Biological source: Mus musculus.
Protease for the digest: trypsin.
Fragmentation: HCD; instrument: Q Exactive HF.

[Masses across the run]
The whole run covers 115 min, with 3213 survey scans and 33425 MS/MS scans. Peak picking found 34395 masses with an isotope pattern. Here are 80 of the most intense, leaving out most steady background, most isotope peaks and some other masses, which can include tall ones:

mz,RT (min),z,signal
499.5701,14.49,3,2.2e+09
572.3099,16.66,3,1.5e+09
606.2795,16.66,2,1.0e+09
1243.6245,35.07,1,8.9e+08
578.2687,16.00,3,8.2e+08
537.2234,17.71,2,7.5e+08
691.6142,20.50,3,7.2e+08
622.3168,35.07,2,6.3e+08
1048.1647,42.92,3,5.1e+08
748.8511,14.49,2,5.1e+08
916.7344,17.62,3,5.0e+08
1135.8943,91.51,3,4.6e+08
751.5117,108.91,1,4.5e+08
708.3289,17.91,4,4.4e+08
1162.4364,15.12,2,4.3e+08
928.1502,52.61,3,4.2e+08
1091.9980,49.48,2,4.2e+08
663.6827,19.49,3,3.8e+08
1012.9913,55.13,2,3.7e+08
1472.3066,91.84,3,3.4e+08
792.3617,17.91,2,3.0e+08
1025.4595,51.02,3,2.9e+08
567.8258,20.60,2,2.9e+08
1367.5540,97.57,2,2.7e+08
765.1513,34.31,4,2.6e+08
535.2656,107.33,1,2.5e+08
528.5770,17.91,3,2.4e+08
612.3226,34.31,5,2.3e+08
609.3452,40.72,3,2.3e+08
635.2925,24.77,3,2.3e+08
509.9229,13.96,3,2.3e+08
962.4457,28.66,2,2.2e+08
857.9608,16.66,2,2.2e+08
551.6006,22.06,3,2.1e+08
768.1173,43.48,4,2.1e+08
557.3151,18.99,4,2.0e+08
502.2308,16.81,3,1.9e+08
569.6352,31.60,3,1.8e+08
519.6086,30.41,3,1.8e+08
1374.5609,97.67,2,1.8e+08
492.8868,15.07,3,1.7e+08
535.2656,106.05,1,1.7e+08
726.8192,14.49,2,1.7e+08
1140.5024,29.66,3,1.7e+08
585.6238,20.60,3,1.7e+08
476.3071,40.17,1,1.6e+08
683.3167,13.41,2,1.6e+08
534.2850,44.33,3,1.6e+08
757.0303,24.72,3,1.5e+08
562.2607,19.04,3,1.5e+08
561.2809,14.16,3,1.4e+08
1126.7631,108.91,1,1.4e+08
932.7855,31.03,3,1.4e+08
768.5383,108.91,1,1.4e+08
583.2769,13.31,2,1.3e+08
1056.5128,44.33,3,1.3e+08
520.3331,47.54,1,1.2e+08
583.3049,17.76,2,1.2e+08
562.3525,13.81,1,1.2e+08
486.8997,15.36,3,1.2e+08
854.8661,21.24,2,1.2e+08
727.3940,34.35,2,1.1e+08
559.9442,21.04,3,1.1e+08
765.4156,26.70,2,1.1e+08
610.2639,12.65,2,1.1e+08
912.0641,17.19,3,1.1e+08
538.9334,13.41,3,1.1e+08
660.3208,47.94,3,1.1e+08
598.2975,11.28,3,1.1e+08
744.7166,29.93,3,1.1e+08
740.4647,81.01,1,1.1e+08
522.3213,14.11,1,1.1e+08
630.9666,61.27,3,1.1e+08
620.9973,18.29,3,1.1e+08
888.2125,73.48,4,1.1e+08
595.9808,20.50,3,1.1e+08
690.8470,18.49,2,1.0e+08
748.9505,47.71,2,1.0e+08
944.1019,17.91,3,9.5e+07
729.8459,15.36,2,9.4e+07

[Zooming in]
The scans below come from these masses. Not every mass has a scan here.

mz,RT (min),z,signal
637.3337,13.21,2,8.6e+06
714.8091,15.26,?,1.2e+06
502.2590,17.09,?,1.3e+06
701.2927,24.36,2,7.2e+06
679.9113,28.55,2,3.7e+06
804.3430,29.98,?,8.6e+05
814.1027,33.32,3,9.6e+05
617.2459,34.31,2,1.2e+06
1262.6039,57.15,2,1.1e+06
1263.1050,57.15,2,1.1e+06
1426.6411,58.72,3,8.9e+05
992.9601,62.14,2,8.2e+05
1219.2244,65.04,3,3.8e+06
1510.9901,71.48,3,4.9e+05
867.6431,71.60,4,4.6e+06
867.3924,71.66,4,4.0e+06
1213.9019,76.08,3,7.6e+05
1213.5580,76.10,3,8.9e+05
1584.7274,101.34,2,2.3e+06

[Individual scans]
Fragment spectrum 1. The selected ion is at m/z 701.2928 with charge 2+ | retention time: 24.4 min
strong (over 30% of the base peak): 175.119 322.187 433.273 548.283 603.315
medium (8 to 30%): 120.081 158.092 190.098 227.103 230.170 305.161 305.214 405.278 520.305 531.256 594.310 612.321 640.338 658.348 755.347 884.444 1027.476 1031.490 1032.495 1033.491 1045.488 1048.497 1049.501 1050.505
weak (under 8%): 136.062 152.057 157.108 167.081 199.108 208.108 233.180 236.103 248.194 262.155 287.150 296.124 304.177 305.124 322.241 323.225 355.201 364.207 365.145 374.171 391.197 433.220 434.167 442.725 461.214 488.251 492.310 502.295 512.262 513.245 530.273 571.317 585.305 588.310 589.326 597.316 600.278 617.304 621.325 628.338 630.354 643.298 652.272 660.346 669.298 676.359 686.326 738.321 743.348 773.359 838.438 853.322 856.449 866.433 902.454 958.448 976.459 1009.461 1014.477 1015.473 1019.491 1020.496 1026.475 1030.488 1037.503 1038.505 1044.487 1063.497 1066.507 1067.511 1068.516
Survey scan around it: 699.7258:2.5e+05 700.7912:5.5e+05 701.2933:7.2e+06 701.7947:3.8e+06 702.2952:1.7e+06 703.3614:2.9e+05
Proposed sequence: [TMTpro]-QSS[Phospho]S[Phospho]PEFR
Probability: 85%
Not ruled out: [TMTpro]-QS[Phospho]SS[Phospho]PEFR, probability 10%
Fragment ions, taking the likeliest candidate: 175.119: y1, 322.187: y2, 548.283: y4, 433.273: b1, 520.305: b2, 157.108: y1-H2O, 158.092: y1-NH3, 304.177: y2-H2O, 305.161: y2-NH3, 433.220: y3-H2O, 530.273: y4-H2O, 531.256: y4-NH3, 617.304: y5-H3PO4, 502.295: b2-H2O, 589.326: b3-H3PO4, 669.298: b3-H2O, 405.278: a1, 492.310: a2, 199.108: int. PE-CO, 227.103: int. PE, 374.171: int. PEF, 120.081: F immonium, 305.214: whole tag

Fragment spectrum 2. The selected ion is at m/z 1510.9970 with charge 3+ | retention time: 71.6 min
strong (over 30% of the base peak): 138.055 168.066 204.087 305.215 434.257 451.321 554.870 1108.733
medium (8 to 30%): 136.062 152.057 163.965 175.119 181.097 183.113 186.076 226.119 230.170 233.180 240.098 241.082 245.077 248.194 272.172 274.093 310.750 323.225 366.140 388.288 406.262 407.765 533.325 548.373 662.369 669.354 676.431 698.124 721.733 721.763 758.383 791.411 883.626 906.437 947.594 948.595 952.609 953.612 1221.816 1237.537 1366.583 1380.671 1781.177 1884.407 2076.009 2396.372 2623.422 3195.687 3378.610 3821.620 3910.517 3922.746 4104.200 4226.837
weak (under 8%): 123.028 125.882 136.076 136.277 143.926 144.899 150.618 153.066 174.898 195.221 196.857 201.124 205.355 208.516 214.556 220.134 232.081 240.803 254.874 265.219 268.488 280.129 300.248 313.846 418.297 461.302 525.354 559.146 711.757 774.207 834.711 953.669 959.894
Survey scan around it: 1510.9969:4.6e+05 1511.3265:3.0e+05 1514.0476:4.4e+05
Proposed sequence: [TMTpro]-EVEEDSEDEEM[Oxidation]S[Phospho]EDEDDS[Phospho]SGEEEVVIPQK[TMTpro]K[TMTpro] selected as M+1
Probability: 35%
Not ruled out: [TMTpro]-EVEEDSEDEEM[Oxidation]SEDEDDS[Phospho]S[Phospho]GEEEVVIPQK[TMTpro]K[TMTpro] selected as M+1, probability 25%; [TMTpro]-EVEEDSEDEEM[Oxidation]S[Phospho]EDEDDSS[Phospho]GEEEVVIPQK[TMTpro]K[TMTpro] selected as M+1, probability 25%
Fragment ions, taking the likeliest candidate: 451.321: y1, 883.626: y2, 1108.733: y4, 554.870: y4++, 1221.816: y5, 434.257: b1, 533.325: b2, 662.369: b3, 791.411: b4, 906.437: b5, 1237.537: b8, 1366.583: b9, 406.262: a1, 305.215: whole tag

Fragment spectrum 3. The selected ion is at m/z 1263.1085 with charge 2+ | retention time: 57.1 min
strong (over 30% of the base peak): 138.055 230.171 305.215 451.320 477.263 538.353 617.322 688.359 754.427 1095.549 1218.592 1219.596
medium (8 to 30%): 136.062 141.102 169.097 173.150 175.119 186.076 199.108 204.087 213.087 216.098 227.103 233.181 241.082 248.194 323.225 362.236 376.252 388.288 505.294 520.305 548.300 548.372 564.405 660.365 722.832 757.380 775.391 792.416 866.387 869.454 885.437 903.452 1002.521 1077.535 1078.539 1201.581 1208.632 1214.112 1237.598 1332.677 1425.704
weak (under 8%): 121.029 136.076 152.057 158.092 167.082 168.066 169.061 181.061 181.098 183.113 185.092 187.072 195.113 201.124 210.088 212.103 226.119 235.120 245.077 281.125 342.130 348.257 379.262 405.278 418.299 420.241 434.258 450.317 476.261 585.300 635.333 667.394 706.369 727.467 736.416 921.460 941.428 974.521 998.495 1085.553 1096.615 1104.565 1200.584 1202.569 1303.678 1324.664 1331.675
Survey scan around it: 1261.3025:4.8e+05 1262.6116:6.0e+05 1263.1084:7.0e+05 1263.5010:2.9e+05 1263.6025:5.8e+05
Proposed sequence: [TMTpro]-GDASAS[Phospho]QVTDIPEDSESK[TMTpro] selected as M+1
Probability: 85%
Not ruled out: [TMTpro]-GDASASQVT[Phospho]DIPEDSESK[TMTpro] selected as M+1, probability 15%
Fragment ions, taking the likeliest candidate: 451.320: y1, 538.353: y2, 667.394: y3, 754.427: y4, 869.454: y5, 998.495: y6, 1095.549: y7, 1208.632: y8, 362.236: b1, 477.263: b2, 548.300: b3, 635.333: b4, 706.369: b5, 736.416: y4-H2O, 1077.535: y7-H2O, 617.322: b4-H2O, 688.359: b5-H2O, 775.391: b6-H3PO4, 903.452: b7-H3PO4, 1002.521: b8-H3PO4, 1218.592: b10-H3PO4, 1331.675: b11-H3PO4, 520.305: a3, 183.113: int. VT-H2O, 187.072: int. DA, 199.108: int. PE-CO, 201.124: int. VT, 227.103: int. PE, 245.077: int. ED, 342.130: int. PED, 305.215: whole tag, 1078.539: y7-H2O isotope, 1219.596: b10-H3PO4 isotope, 1332.677: b11-H3PO4 isotope

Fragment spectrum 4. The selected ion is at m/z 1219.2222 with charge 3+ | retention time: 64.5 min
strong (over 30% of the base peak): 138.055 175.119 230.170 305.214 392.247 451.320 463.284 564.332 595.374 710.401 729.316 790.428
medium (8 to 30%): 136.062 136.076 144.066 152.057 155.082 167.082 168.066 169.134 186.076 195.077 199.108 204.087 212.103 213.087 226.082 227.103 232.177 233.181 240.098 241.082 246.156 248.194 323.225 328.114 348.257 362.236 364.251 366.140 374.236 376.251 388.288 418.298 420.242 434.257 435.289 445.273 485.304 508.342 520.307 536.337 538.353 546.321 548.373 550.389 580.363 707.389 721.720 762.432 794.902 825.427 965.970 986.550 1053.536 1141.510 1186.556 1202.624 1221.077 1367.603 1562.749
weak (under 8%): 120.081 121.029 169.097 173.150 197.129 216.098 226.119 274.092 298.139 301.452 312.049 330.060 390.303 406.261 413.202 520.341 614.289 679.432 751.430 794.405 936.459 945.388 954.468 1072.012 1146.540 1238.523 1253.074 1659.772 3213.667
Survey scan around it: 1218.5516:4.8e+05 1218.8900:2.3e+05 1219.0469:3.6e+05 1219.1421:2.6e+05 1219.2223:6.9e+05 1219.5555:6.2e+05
Proposed sequence: [TMTpro]-SATPEPVTDNRDVEDM[Oxidation]ELS[Phospho]DVEDDGSK[TMTpro] selected as M+1
Probability: 98%
Fragment ions: 451.320: y1, 538.353: y2, 595.374: y3, 710.401: y4, 825.427: y5, 954.468: y6, 1053.536: y7, 392.247: b1, 463.284: b2, 564.332: b3, 790.428: b5, 986.550: b7, 1202.624: b9, 794.405: b12++, 965.970: b15++, 520.341: y2-H2O, 936.459: y6-H2O, 445.273: b2-H2O, 546.321: b3-H2O, 364.251: a1, 435.289: a2, 536.337: a3, 762.432: a5, 413.202: int. PVTD, 305.214: whole tag, 794.902: b12++ isotope

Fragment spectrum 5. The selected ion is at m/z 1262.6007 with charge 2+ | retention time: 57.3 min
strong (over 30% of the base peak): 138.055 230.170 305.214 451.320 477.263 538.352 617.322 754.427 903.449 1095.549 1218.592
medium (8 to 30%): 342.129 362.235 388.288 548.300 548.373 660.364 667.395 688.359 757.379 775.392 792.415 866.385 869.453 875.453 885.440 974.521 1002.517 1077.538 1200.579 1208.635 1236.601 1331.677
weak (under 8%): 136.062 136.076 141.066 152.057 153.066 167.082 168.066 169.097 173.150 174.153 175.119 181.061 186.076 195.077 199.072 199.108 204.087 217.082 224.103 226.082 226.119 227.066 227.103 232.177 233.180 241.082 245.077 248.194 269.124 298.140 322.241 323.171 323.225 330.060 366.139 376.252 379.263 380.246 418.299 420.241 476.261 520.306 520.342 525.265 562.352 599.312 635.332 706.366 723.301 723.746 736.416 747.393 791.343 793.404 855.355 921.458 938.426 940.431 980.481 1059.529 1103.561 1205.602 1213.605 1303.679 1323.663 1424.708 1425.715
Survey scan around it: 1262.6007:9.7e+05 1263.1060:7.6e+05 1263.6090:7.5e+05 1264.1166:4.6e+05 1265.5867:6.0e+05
Proposed sequence: [TMTpro]-GDASAS[Phospho]QVTDIPEDSESK[TMTpro]
Probability: 85%
Not ruled out: [TMTpro]-GDASASQVT[Phospho]DIPEDSESK[TMTpro], probability 10%
Fragment ions, taking the likeliest candidate: 451.320: y1, 538.352: y2, 667.395: y3, 754.427: y4, 869.453: y5, 1095.549: y7, 1208.635: y8, 1323.663: y9, 1424.708: y10, 362.235: b1, 477.263: b2, 548.300: b3, 635.332: b4, 706.366: b5, 520.342: y2-H2O, 736.416: y4-H2O, 980.481: y6-H2O, 1077.538: y7-H2O, 617.322: b4-H2O, 688.359: b5-H2O, 775.392: b6-H3PO4, 855.355: b6-H2O, 903.449: b7-H3PO4, 1002.517: b8-H3PO4, 1103.561: b9-H3PO4, 1218.592: b10-H3PO4, 1331.677: b11-H3PO4, 520.306: a3, 1213.605: precursor-H3PO4++, 199.072: int. TD-H2O, 199.108: int. PE-CO, 217.082: int. TD, 227.066: int. ED-H2O, 227.103: int. PE, 245.077: int. ED, 342.129: int. PED, 305.214: whole tag, 1425.715: y10 isotope

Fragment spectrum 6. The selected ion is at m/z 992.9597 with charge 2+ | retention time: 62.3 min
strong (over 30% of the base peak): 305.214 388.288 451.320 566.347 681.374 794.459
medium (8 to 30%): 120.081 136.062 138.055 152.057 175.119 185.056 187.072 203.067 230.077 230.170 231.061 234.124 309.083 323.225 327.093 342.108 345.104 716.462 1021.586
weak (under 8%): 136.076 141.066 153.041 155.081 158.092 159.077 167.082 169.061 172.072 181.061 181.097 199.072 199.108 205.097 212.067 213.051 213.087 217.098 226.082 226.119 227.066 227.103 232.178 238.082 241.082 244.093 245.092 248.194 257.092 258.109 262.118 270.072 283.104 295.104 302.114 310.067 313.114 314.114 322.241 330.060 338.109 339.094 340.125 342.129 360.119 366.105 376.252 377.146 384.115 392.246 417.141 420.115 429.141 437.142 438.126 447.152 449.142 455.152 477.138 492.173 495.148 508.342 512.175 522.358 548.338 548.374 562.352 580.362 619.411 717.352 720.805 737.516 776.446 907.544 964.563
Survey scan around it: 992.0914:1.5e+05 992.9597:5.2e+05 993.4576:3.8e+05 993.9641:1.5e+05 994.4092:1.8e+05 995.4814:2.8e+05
Proposed sequence: DDNFGEGNDGGILDDK[TMTpro]
Probability: 99%
Fragment ions: 451.320: y1, 566.347: y2, 681.374: y3, 794.459: y4, 907.544: y5, 964.563: y6, 1021.586: y7, 231.061: b2, 345.104: b3, 492.173: b4, 548.338: y2-H2O, 776.446: y4-H2O, 213.051: b2-H2O, 327.093: b3-H2O, 203.067: a2, 226.082: int. GEG-H2O, 230.077: int. DGG, 244.093: int. GEG, 377.146: int. DNF, 120.081: F immonium, 305.214: whole tag

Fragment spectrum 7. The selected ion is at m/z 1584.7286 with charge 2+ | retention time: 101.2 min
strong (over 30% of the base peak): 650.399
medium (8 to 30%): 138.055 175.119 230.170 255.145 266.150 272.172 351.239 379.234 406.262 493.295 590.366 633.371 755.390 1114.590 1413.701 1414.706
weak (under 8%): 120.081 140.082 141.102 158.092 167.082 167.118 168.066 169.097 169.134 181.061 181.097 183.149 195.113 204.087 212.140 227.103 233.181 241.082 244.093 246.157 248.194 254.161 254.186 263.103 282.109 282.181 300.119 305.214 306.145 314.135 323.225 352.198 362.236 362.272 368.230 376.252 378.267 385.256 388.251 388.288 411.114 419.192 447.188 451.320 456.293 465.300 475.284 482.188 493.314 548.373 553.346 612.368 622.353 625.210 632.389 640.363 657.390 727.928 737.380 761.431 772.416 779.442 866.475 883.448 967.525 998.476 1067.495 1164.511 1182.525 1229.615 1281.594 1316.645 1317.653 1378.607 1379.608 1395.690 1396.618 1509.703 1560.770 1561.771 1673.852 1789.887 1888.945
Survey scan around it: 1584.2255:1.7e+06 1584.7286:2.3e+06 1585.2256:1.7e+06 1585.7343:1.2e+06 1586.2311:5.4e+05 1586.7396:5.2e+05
Proposed sequence: [TMTpro]-TSFDQDS[Phospho]DVDIFPSDFTSEPPALPR selected as M+1
Probability: 99%
Fragment ions: 175.119: y1, 272.172: y2, 385.256: y3, 456.293: y4, 553.346: y5, 650.399: y6, 779.442: y7, 866.475: y8, 967.525: y9, 1114.590: y10, 1229.615: y11, 1316.645: y12, 1413.701: y13, 1560.770: y14, 1673.852: y15, 406.262: b1, 493.295: b2, 640.363: b3, 755.390: b4, 883.448: b5, 998.476: b6, 158.092: y1-NH3, 254.161: y2-H2O, 255.145: y2-NH3, 368.230: y3-NH3, 633.371: y6-NH3, 761.431: y7-H2O, 1395.690: y13-H2O, 475.284: b2-H2O, 622.353: b3-H2O, 737.380: b4-H2O, 1067.495: b7-H3PO4, 1182.525: b8-H3PO4, 1281.594: b9-H3PO4, 1396.618: b10-H3PO4, 1509.703: b11-H3PO4, 378.267: a1, 465.300: a2, 612.368: a3, 141.102: int. PA-CO, 167.118: int. PP-CO, 169.097: int. PA, 195.113: int. PP, 227.103: int. EP, 244.093: int. DQ, 263.103: int. FD, 266.150: int. PPA, 282.109: int. PSD-H2O, 282.181: int. PAL, 300.119: int. PSD, 314.135: int. SEP, 379.234: int. PPAL, 447.188: int. FPSD, 120.081: F immonium, 305.214: whole tag, 1317.653: y12 isotope, 1414.706: y13 isotope, 1561.771: y14 isotope

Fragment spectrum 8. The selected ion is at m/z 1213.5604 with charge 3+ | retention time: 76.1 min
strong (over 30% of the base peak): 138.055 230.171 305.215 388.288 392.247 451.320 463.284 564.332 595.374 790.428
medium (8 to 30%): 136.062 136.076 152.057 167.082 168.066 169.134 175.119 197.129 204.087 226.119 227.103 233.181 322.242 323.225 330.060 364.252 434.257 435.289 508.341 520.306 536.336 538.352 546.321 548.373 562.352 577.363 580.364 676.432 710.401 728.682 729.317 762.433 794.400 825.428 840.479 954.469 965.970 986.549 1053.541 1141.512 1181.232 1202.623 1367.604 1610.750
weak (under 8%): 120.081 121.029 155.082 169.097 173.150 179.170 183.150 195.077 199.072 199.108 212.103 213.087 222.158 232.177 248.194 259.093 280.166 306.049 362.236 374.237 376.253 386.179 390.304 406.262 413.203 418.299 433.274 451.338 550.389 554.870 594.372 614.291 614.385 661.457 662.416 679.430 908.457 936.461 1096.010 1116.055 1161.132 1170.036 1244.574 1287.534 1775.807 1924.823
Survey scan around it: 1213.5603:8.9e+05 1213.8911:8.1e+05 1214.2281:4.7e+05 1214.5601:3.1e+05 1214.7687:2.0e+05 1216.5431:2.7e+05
Proposed sequence: [TMTpro]-SATPEPVTDNRDVEDMELS[Phospho]DVEDDGSK[TMTpro]
Probability: 99%
Fragment ions: 451.320: y1, 538.352: y2, 595.374: y3, 710.401: y4, 825.428: y5, 954.469: y6, 1053.541: y7, 392.247: b1, 463.284: b2, 564.332: b3, 790.428: b5, 986.549: b7, 1202.623: b9, 794.400: b12++, 908.457: b14++, 965.970: b15++, 1096.010: b17++, 577.363: y3-H2O, 936.461: y6-H2O, 1610.750: y12-H3PO4, 1170.036: y18-H3PO4++, 546.321: b3-H2O, 1244.574: b20-H3PO4++, 364.252: a1, 435.289: a2, 536.336: a3, 762.433: a5, 169.134: int. PV-CO, 197.129: int. PV, 199.108: int. TP, 227.103: int. PE, 386.179: int. DNR, 413.203: int. PVTD, 305.215: whole tag

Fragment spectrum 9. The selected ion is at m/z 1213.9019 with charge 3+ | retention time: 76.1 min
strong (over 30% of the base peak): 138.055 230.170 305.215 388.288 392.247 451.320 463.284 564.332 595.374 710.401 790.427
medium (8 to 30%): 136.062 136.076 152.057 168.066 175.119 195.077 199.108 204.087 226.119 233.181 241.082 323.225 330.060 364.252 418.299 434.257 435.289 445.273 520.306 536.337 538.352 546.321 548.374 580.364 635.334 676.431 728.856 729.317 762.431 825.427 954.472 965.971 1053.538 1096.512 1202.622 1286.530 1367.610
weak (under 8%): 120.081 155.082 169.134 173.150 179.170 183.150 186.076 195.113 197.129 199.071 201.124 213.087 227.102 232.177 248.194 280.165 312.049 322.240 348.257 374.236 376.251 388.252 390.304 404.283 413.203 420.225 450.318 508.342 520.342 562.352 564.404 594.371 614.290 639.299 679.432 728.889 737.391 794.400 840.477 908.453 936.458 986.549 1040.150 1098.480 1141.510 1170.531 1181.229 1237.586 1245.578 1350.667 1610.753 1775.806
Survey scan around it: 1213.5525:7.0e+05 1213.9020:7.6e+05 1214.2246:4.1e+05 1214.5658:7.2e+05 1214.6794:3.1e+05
Proposed sequence: [TMTpro]-SATPEPVTDNRDVEDMELS[Phospho]DVEDDGSK[TMTpro] selected as M+1
Probability: 90%
Fragment ions: 451.320: y1, 538.352: y2, 595.374: y3, 710.401: y4, 825.427: y5, 954.472: y6, 1053.538: y7, 392.247: b1, 463.284: b2, 564.332: b3, 790.427: b5, 986.549: b7, 1202.622: b9, 794.400: b12++, 908.453: b14++, 965.971: b15++, 520.342: y2-H2O, 936.458: y6-H2O, 1237.586: y9-H3PO4, 1350.667: y10-H3PO4, 1610.753: y12-H3PO4, 445.273: b2-H2O, 546.321: b3-H2O, 364.252: a1, 435.289: a2, 536.337: a3, 762.431: a5, 169.134: int. PV-CO, 197.129: int. PV, 199.108: int. TP, 201.124: int. VT, 227.102: int. PE, 413.203: int. PVTD, 639.299: int. PEPVTD, 305.215: whole tag

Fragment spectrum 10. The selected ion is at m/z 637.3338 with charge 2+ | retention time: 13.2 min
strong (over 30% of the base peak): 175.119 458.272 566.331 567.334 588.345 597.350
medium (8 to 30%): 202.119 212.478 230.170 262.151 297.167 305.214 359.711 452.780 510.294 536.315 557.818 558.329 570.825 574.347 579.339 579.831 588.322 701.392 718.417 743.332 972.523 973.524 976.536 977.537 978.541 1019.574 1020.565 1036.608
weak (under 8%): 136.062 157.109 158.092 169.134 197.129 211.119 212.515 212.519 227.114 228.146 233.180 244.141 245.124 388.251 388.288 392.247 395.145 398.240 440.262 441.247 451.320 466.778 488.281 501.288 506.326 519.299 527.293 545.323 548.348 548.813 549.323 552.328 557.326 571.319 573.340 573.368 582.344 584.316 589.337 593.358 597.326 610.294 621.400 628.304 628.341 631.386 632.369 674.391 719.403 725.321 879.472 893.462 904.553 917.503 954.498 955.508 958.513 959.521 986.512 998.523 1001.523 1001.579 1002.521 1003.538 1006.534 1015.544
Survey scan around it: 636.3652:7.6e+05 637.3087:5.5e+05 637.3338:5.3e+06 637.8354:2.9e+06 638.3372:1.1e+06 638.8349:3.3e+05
Proposed sequence: [TMTpro]-SRTS[Phospho]PVSR
Probability: 99%
Fragment ions: 175.119: y1, 262.151: y2, 458.272: y4, 392.247: b1, 548.348: b2, 157.109: y1-H2O, 158.092: y1-NH3, 244.141: y2-H2O, 245.124: y2-NH3, 440.262: y4-H2O, 441.247: y4-NH3, 527.293: y5-H3PO4, 628.341: y6-H3PO4, 631.386: b3-H2O, 632.369: b3-NH3, 718.417: b4-H3PO4, 359.711: b4-H3PO4++, 1001.579: b7-H3PO4, 501.288: b7-H3PO4++, 621.400: a3, 588.345: precursor-H3PO4++, 305.214: whole tag

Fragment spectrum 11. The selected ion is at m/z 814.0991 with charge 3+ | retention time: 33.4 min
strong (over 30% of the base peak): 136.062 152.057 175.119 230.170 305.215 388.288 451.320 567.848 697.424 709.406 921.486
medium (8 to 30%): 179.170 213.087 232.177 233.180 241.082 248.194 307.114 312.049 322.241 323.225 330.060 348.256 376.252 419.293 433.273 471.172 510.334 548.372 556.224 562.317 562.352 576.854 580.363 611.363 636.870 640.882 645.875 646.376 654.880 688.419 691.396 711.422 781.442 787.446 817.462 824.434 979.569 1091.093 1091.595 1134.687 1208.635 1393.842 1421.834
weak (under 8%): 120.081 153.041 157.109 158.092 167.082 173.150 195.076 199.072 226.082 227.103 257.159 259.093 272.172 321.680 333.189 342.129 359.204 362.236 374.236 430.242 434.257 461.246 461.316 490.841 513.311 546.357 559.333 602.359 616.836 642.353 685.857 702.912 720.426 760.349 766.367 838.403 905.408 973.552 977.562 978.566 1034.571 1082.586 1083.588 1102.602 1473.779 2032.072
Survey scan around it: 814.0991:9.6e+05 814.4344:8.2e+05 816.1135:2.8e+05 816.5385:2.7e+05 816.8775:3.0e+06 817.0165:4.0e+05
Proposed sequence: [TMTpro]-RK[TMTpro]GS[Phospho]DSSIPDEEK[TMTpro]
Probability: 99%
Fragment ions: 451.320: y1, 580.363: y2, 709.406: y3, 824.434: y4, 921.486: y5, 461.246: y5++, 1034.571: y6, 1208.635: y8, 461.316: b1, 616.836: b5++, 562.352: y2-H2O, 691.396: y3-H2O, 510.334: b4-H3PO4++, 1134.687: b5-H3PO4, 567.848: b5-H3PO4++, 611.363: b6-H3PO4++, 654.880: b7-H3PO4++, 1421.834: b8-H3PO4, 711.422: b8-H3PO4++, 817.462: b10-H3PO4++, 781.442: precursor-H3PO4+++, 342.129: int. PDE, 471.172: int. PDEE, 305.215: whole tag

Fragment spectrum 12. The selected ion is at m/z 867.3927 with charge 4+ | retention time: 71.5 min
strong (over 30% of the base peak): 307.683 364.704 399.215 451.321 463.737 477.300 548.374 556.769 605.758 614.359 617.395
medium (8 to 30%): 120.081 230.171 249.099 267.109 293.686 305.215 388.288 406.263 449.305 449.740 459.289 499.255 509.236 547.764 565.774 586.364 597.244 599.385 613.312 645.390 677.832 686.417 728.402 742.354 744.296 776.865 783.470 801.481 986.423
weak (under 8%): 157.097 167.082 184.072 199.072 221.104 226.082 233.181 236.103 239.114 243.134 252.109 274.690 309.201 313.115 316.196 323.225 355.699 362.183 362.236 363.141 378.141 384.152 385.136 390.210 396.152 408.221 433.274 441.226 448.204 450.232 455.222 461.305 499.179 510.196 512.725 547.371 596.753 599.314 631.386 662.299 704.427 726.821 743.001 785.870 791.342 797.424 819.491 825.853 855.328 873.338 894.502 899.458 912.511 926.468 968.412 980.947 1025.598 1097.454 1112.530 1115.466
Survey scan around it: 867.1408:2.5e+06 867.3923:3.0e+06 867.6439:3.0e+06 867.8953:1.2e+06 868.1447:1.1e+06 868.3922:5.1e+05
Proposed sequence: [TMTpro]-TAHNS[Phospho]EADLEESFNEHELEPSS[Phospho]PK[TMTpro] selected as M+1
Probability: 99%
Fragment ions: 451.321: y1, 548.374: y2, 274.690: y2++, 899.458: y5, 450.232: y5++, 406.263: b1, 477.300: b2, 614.359: b3, 307.683: b3++, 728.402: b4, 364.704: b4++, 448.204: b5++, 512.725: b6++, 605.758: b8++, 662.299: b9++, 726.821: b10++, 791.342: b11++, 617.395: y3-H3PO4, 309.201: y3-H3PO4++, 704.427: y4-H3PO4, 801.481: y5-H3PO4, 441.226: y5-H2O++, 459.289: b2-H2O, 355.699: b4-H2O++, 797.424: b5-H3PO4, 399.215: b5-H3PO4++, 926.468: b6-H3PO4, 463.737: b6-H3PO4++, 499.255: b7-H3PO4++, 1112.530: b8-H3PO4, 556.769: b8-H3PO4++, 596.753: b8-H2O++, 597.244: b8-NH3++, 613.312: b9-H3PO4++, 677.832: b10-H3PO4++, 742.354: b11-H3PO4++, 785.870: b12-H3PO4++, 825.853: b12-H2O++, 980.947: b15-H3PO4++, 449.305: a2, 586.364: a3, 239.114: int. EH-CO, 243.134: int. LE, 249.099: int. EH-H2O, 252.109: int. HN, 267.109: int. EH, 378.141: int. EHE-H2O, 396.152: int. EHE, 509.236: int. EHEL, 510.196: int. NEHE, 120.081: F immonium, 305.215: whole tag

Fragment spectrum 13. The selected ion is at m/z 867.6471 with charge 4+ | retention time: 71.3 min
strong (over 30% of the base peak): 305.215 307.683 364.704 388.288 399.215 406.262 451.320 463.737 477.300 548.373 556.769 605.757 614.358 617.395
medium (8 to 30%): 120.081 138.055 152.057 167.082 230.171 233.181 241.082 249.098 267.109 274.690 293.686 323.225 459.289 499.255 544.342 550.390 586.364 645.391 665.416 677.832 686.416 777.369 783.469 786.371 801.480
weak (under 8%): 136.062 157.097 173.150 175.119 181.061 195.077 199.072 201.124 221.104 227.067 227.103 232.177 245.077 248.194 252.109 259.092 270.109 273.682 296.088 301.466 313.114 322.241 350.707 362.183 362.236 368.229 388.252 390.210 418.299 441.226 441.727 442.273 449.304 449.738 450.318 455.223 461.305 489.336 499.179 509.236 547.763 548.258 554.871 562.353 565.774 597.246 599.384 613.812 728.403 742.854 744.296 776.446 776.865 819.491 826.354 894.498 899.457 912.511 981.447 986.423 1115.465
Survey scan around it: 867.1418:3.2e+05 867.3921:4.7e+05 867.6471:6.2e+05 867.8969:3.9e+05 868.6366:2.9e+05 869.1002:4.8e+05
Proposed sequence: [TMTpro]-TAHNS[Phospho]EADLEESFNEHELEPSS[Phospho]PK[TMTpro] selected as M+2
Probability: 85%
Not ruled out: [TMTpro]-TAHNS[Phospho]EADLEES[Phospho]FNEHELEPSSPK[TMTpro] selected as M+2, probability 10%
Fragment ions, taking the likeliest candidate: 451.320: y1, 548.373: y2, 274.690: y2++, 899.457: y5, 406.262: b1, 477.300: b2, 614.358: b3, 307.683: b3++, 728.403: b4, 364.704: b4++, 605.757: b8++, 617.395: y3-H3PO4, 801.480: y5-H3PO4, 441.226: y5-H2O++, 459.289: b2-H2O, 399.215: b5-H3PO4++, 463.737: b6-H3PO4++, 499.255: b7-H3PO4++, 556.769: b8-H3PO4++, 597.246: b8-NH3++, 677.832: b10-H3PO4++, 449.304: a2, 586.364: a3, 227.103: int. EP, 241.082: int. EE-H2O, 249.098: int. EH-H2O, 252.109: int. HN, 259.092: int. EE, 267.109: int. EH, 509.236: int. EHEL, 120.081: F immonium, 305.215: whole tag, 441.727: y5-H2O++ isotope

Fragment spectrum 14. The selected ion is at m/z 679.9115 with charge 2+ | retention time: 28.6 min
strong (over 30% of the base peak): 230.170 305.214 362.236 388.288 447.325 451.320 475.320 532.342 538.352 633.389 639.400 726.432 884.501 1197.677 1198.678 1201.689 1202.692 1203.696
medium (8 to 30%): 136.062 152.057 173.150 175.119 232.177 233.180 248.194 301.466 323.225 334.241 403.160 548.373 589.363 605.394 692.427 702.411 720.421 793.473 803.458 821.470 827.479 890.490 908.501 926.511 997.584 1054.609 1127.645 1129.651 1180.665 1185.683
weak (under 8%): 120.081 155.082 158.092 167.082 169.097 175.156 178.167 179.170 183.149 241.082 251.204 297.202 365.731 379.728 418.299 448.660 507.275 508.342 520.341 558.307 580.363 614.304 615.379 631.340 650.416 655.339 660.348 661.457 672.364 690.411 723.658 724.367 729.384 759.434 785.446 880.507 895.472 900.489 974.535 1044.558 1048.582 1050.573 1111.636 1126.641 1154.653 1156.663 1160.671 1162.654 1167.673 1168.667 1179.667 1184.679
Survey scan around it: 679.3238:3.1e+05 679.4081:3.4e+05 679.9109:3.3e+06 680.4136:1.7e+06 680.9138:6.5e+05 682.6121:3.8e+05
Proposed sequence: [TMTpro]-GLGTSTSK[TMTpro]
Probability: 99%
Fragment ions: 451.320: y1, 538.352: y2, 639.400: y3, 726.432: y4, 827.479: y5, 884.501: y6, 997.584: y7, 362.236: b1, 475.320: b2, 532.342: b3, 633.389: b4, 720.421: b5, 821.470: b6, 908.501: b7, 520.341: y2-H2O, 615.379: b4-H2O, 702.411: b5-H2O, 803.458: b6-H2O, 890.490: b7-H2O, 334.241: a1, 447.325: a2, 605.394: a4, 692.427: a5, 793.473: a6, 880.507: a7, 305.214: whole tag

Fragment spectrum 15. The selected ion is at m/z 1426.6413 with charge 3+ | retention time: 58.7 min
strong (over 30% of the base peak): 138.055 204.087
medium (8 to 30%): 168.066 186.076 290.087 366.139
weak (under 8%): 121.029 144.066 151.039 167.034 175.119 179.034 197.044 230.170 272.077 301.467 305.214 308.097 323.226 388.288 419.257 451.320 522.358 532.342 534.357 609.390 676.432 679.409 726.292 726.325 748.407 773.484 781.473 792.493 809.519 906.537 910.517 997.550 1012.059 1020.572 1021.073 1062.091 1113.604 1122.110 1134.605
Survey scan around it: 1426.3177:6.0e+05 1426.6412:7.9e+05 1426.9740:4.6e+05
Proposed sequence: [TMTpro]-NLFLN[Glycan:HexNAc4Hex5NeuGc2]HSETASAK[TMTpro] selected as M+1
Probability: 90%
Fragment ions: 451.320: y1, 522.358: y2, 609.390: y3, 781.473: y5, 910.517: y6, 997.550: y7, 1134.605: y8, 419.257: b1, 532.342: b2, 679.409: b3, 792.493: b4, 906.537: b5, 1113.604: b7-NH3, 138.055: oxonium HexNAc fragment, 144.066: oxonium HexNAc fragment, 168.066: oxonium HexNAc-2H2O, 186.076: oxonium HexNAc-H2O, 204.087: oxonium HexNAc, 290.087: oxonium NeuGc-H2O, 308.097: oxonium NeuGc, 366.139: oxonium HexHexNAc, 748.407: Y1+++, 1020.572: Y0++, 1122.110: Y1++, 305.214: whole tag, 1021.073: Y0++ isotope

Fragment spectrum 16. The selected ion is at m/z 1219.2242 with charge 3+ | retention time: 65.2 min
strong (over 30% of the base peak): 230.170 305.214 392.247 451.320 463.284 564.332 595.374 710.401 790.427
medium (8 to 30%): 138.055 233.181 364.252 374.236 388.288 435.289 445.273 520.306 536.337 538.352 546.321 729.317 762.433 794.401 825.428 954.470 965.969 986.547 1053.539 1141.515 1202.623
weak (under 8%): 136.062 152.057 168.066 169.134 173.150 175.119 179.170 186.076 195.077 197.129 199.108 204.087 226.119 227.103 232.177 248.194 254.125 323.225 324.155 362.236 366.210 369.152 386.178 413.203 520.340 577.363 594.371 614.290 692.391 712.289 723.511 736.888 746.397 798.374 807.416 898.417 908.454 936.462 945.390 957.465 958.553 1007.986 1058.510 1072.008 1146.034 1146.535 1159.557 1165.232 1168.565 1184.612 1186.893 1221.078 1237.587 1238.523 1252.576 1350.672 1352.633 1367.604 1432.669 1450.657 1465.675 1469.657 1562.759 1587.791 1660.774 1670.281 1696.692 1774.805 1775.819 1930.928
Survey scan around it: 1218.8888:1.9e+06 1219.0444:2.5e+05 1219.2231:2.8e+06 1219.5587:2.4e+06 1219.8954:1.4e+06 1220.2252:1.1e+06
Proposed sequence: [TMTpro]-SATPEPVTDNRDVEDM[Oxidation]ELS[Phospho]DVEDDGSK[TMTpro] selected as M+1
Probability: 99%
Fragment ions: 451.320: y1, 538.352: y2, 595.374: y3, 710.401: y4, 825.428: y5, 954.470: y6, 1053.539: y7, 1168.565: y8, 392.247: b1, 463.284: b2, 564.332: b3, 790.427: b5, 986.547: b7, 1202.623: b9, 736.888: b11++, 1587.791: b12, 794.401: b12++, 908.454: b14++, 1930.928: b15, 965.969: b15++, 520.340: y2-H2O, 577.363: y3-H2O, 692.391: y4-H2O, 807.416: y5-H2O, 936.462: y6-H2O, 1237.587: y9-H3PO4, 1350.672: y10-H3PO4, 445.273: b2-H2O, 546.321: b3-H2O, 1184.612: b9-H2O, 957.465: b15-NH3++, 1252.576: b20-H3PO4++, 364.252: a1, 435.289: a2, 536.337: a3, 762.433: a5, 958.553: a7, 169.134: int. PV-CO, 197.129: int. PV, 199.108: int. TP, 227.103: int. PE, 324.155: int. PEP, 386.178: int. DNR, 413.203: int. PVTD, 305.214: whole tag

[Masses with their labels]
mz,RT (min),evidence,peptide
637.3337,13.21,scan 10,[TMTpro]-SRTS[Phospho]PVSR
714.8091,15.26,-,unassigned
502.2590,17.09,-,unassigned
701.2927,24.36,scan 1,[TMTpro]-QSS[Phospho]S[Phospho]PEFR (site uncertain)
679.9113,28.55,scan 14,[TMTpro]-GLGTSTSK[TMTpro]
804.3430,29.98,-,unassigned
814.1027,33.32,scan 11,[TMTpro]-RK[TMTpro]GS[Phospho]DSSIPDEEK[TMTpro]
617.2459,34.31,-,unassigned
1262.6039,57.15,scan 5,[TMTpro]-GDASAS[Phospho]QVTDIPEDSESK[TMTpro] (site uncertain)
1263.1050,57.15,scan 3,[TMTpro]-GDASAS[Phospho]QVTDIPEDSESK[TMTpro] selected as M+1 (site uncertain)
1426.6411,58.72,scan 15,[TMTpro]-NLFLN[Glycan:HexNAc4Hex5NeuGc2]HSETASAK[TMTpro] selected as M+1
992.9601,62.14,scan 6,DDNFGEGNDGGILDDK[TMTpro]
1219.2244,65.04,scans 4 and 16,[TMTpro]-SATPEPVTDNRDVEDM[Oxidation]ELS[Phospho]DVEDDGSK[TMTpro] selected as M+1
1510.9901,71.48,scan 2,[TMTpro]-EVEEDSEDEEM[Oxidation]S[Phospho]EDEDDS[Phospho]SGEEEVVIPQK[TMTpro]K[TMTpro] selected as M+1 (site uncertain)
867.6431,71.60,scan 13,[TMTpro]-TAHNS[Phospho]EADLEESFNEHELEPSS[Phospho]PK[TMTpro] selected as M+2 (site uncertain)
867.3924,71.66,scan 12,[TMTpro]-TAHNS[Phospho]EADLEESFNEHELEPSS[Phospho]PK[TMTpro] selected as M+1
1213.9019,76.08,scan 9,[TMTpro]-SATPEPVTDNRDVEDMELS[Phospho]DVEDDGSK[TMTpro] selected as M+1
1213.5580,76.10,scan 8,[TMTpro]-SATPEPVTDNRDVEDMELS[Phospho]DVEDDGSK[TMTpro]
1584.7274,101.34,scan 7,[TMTpro]-TSFDQDS[Phospho]DVDIFPSDFTSEPPALPR selected as M+1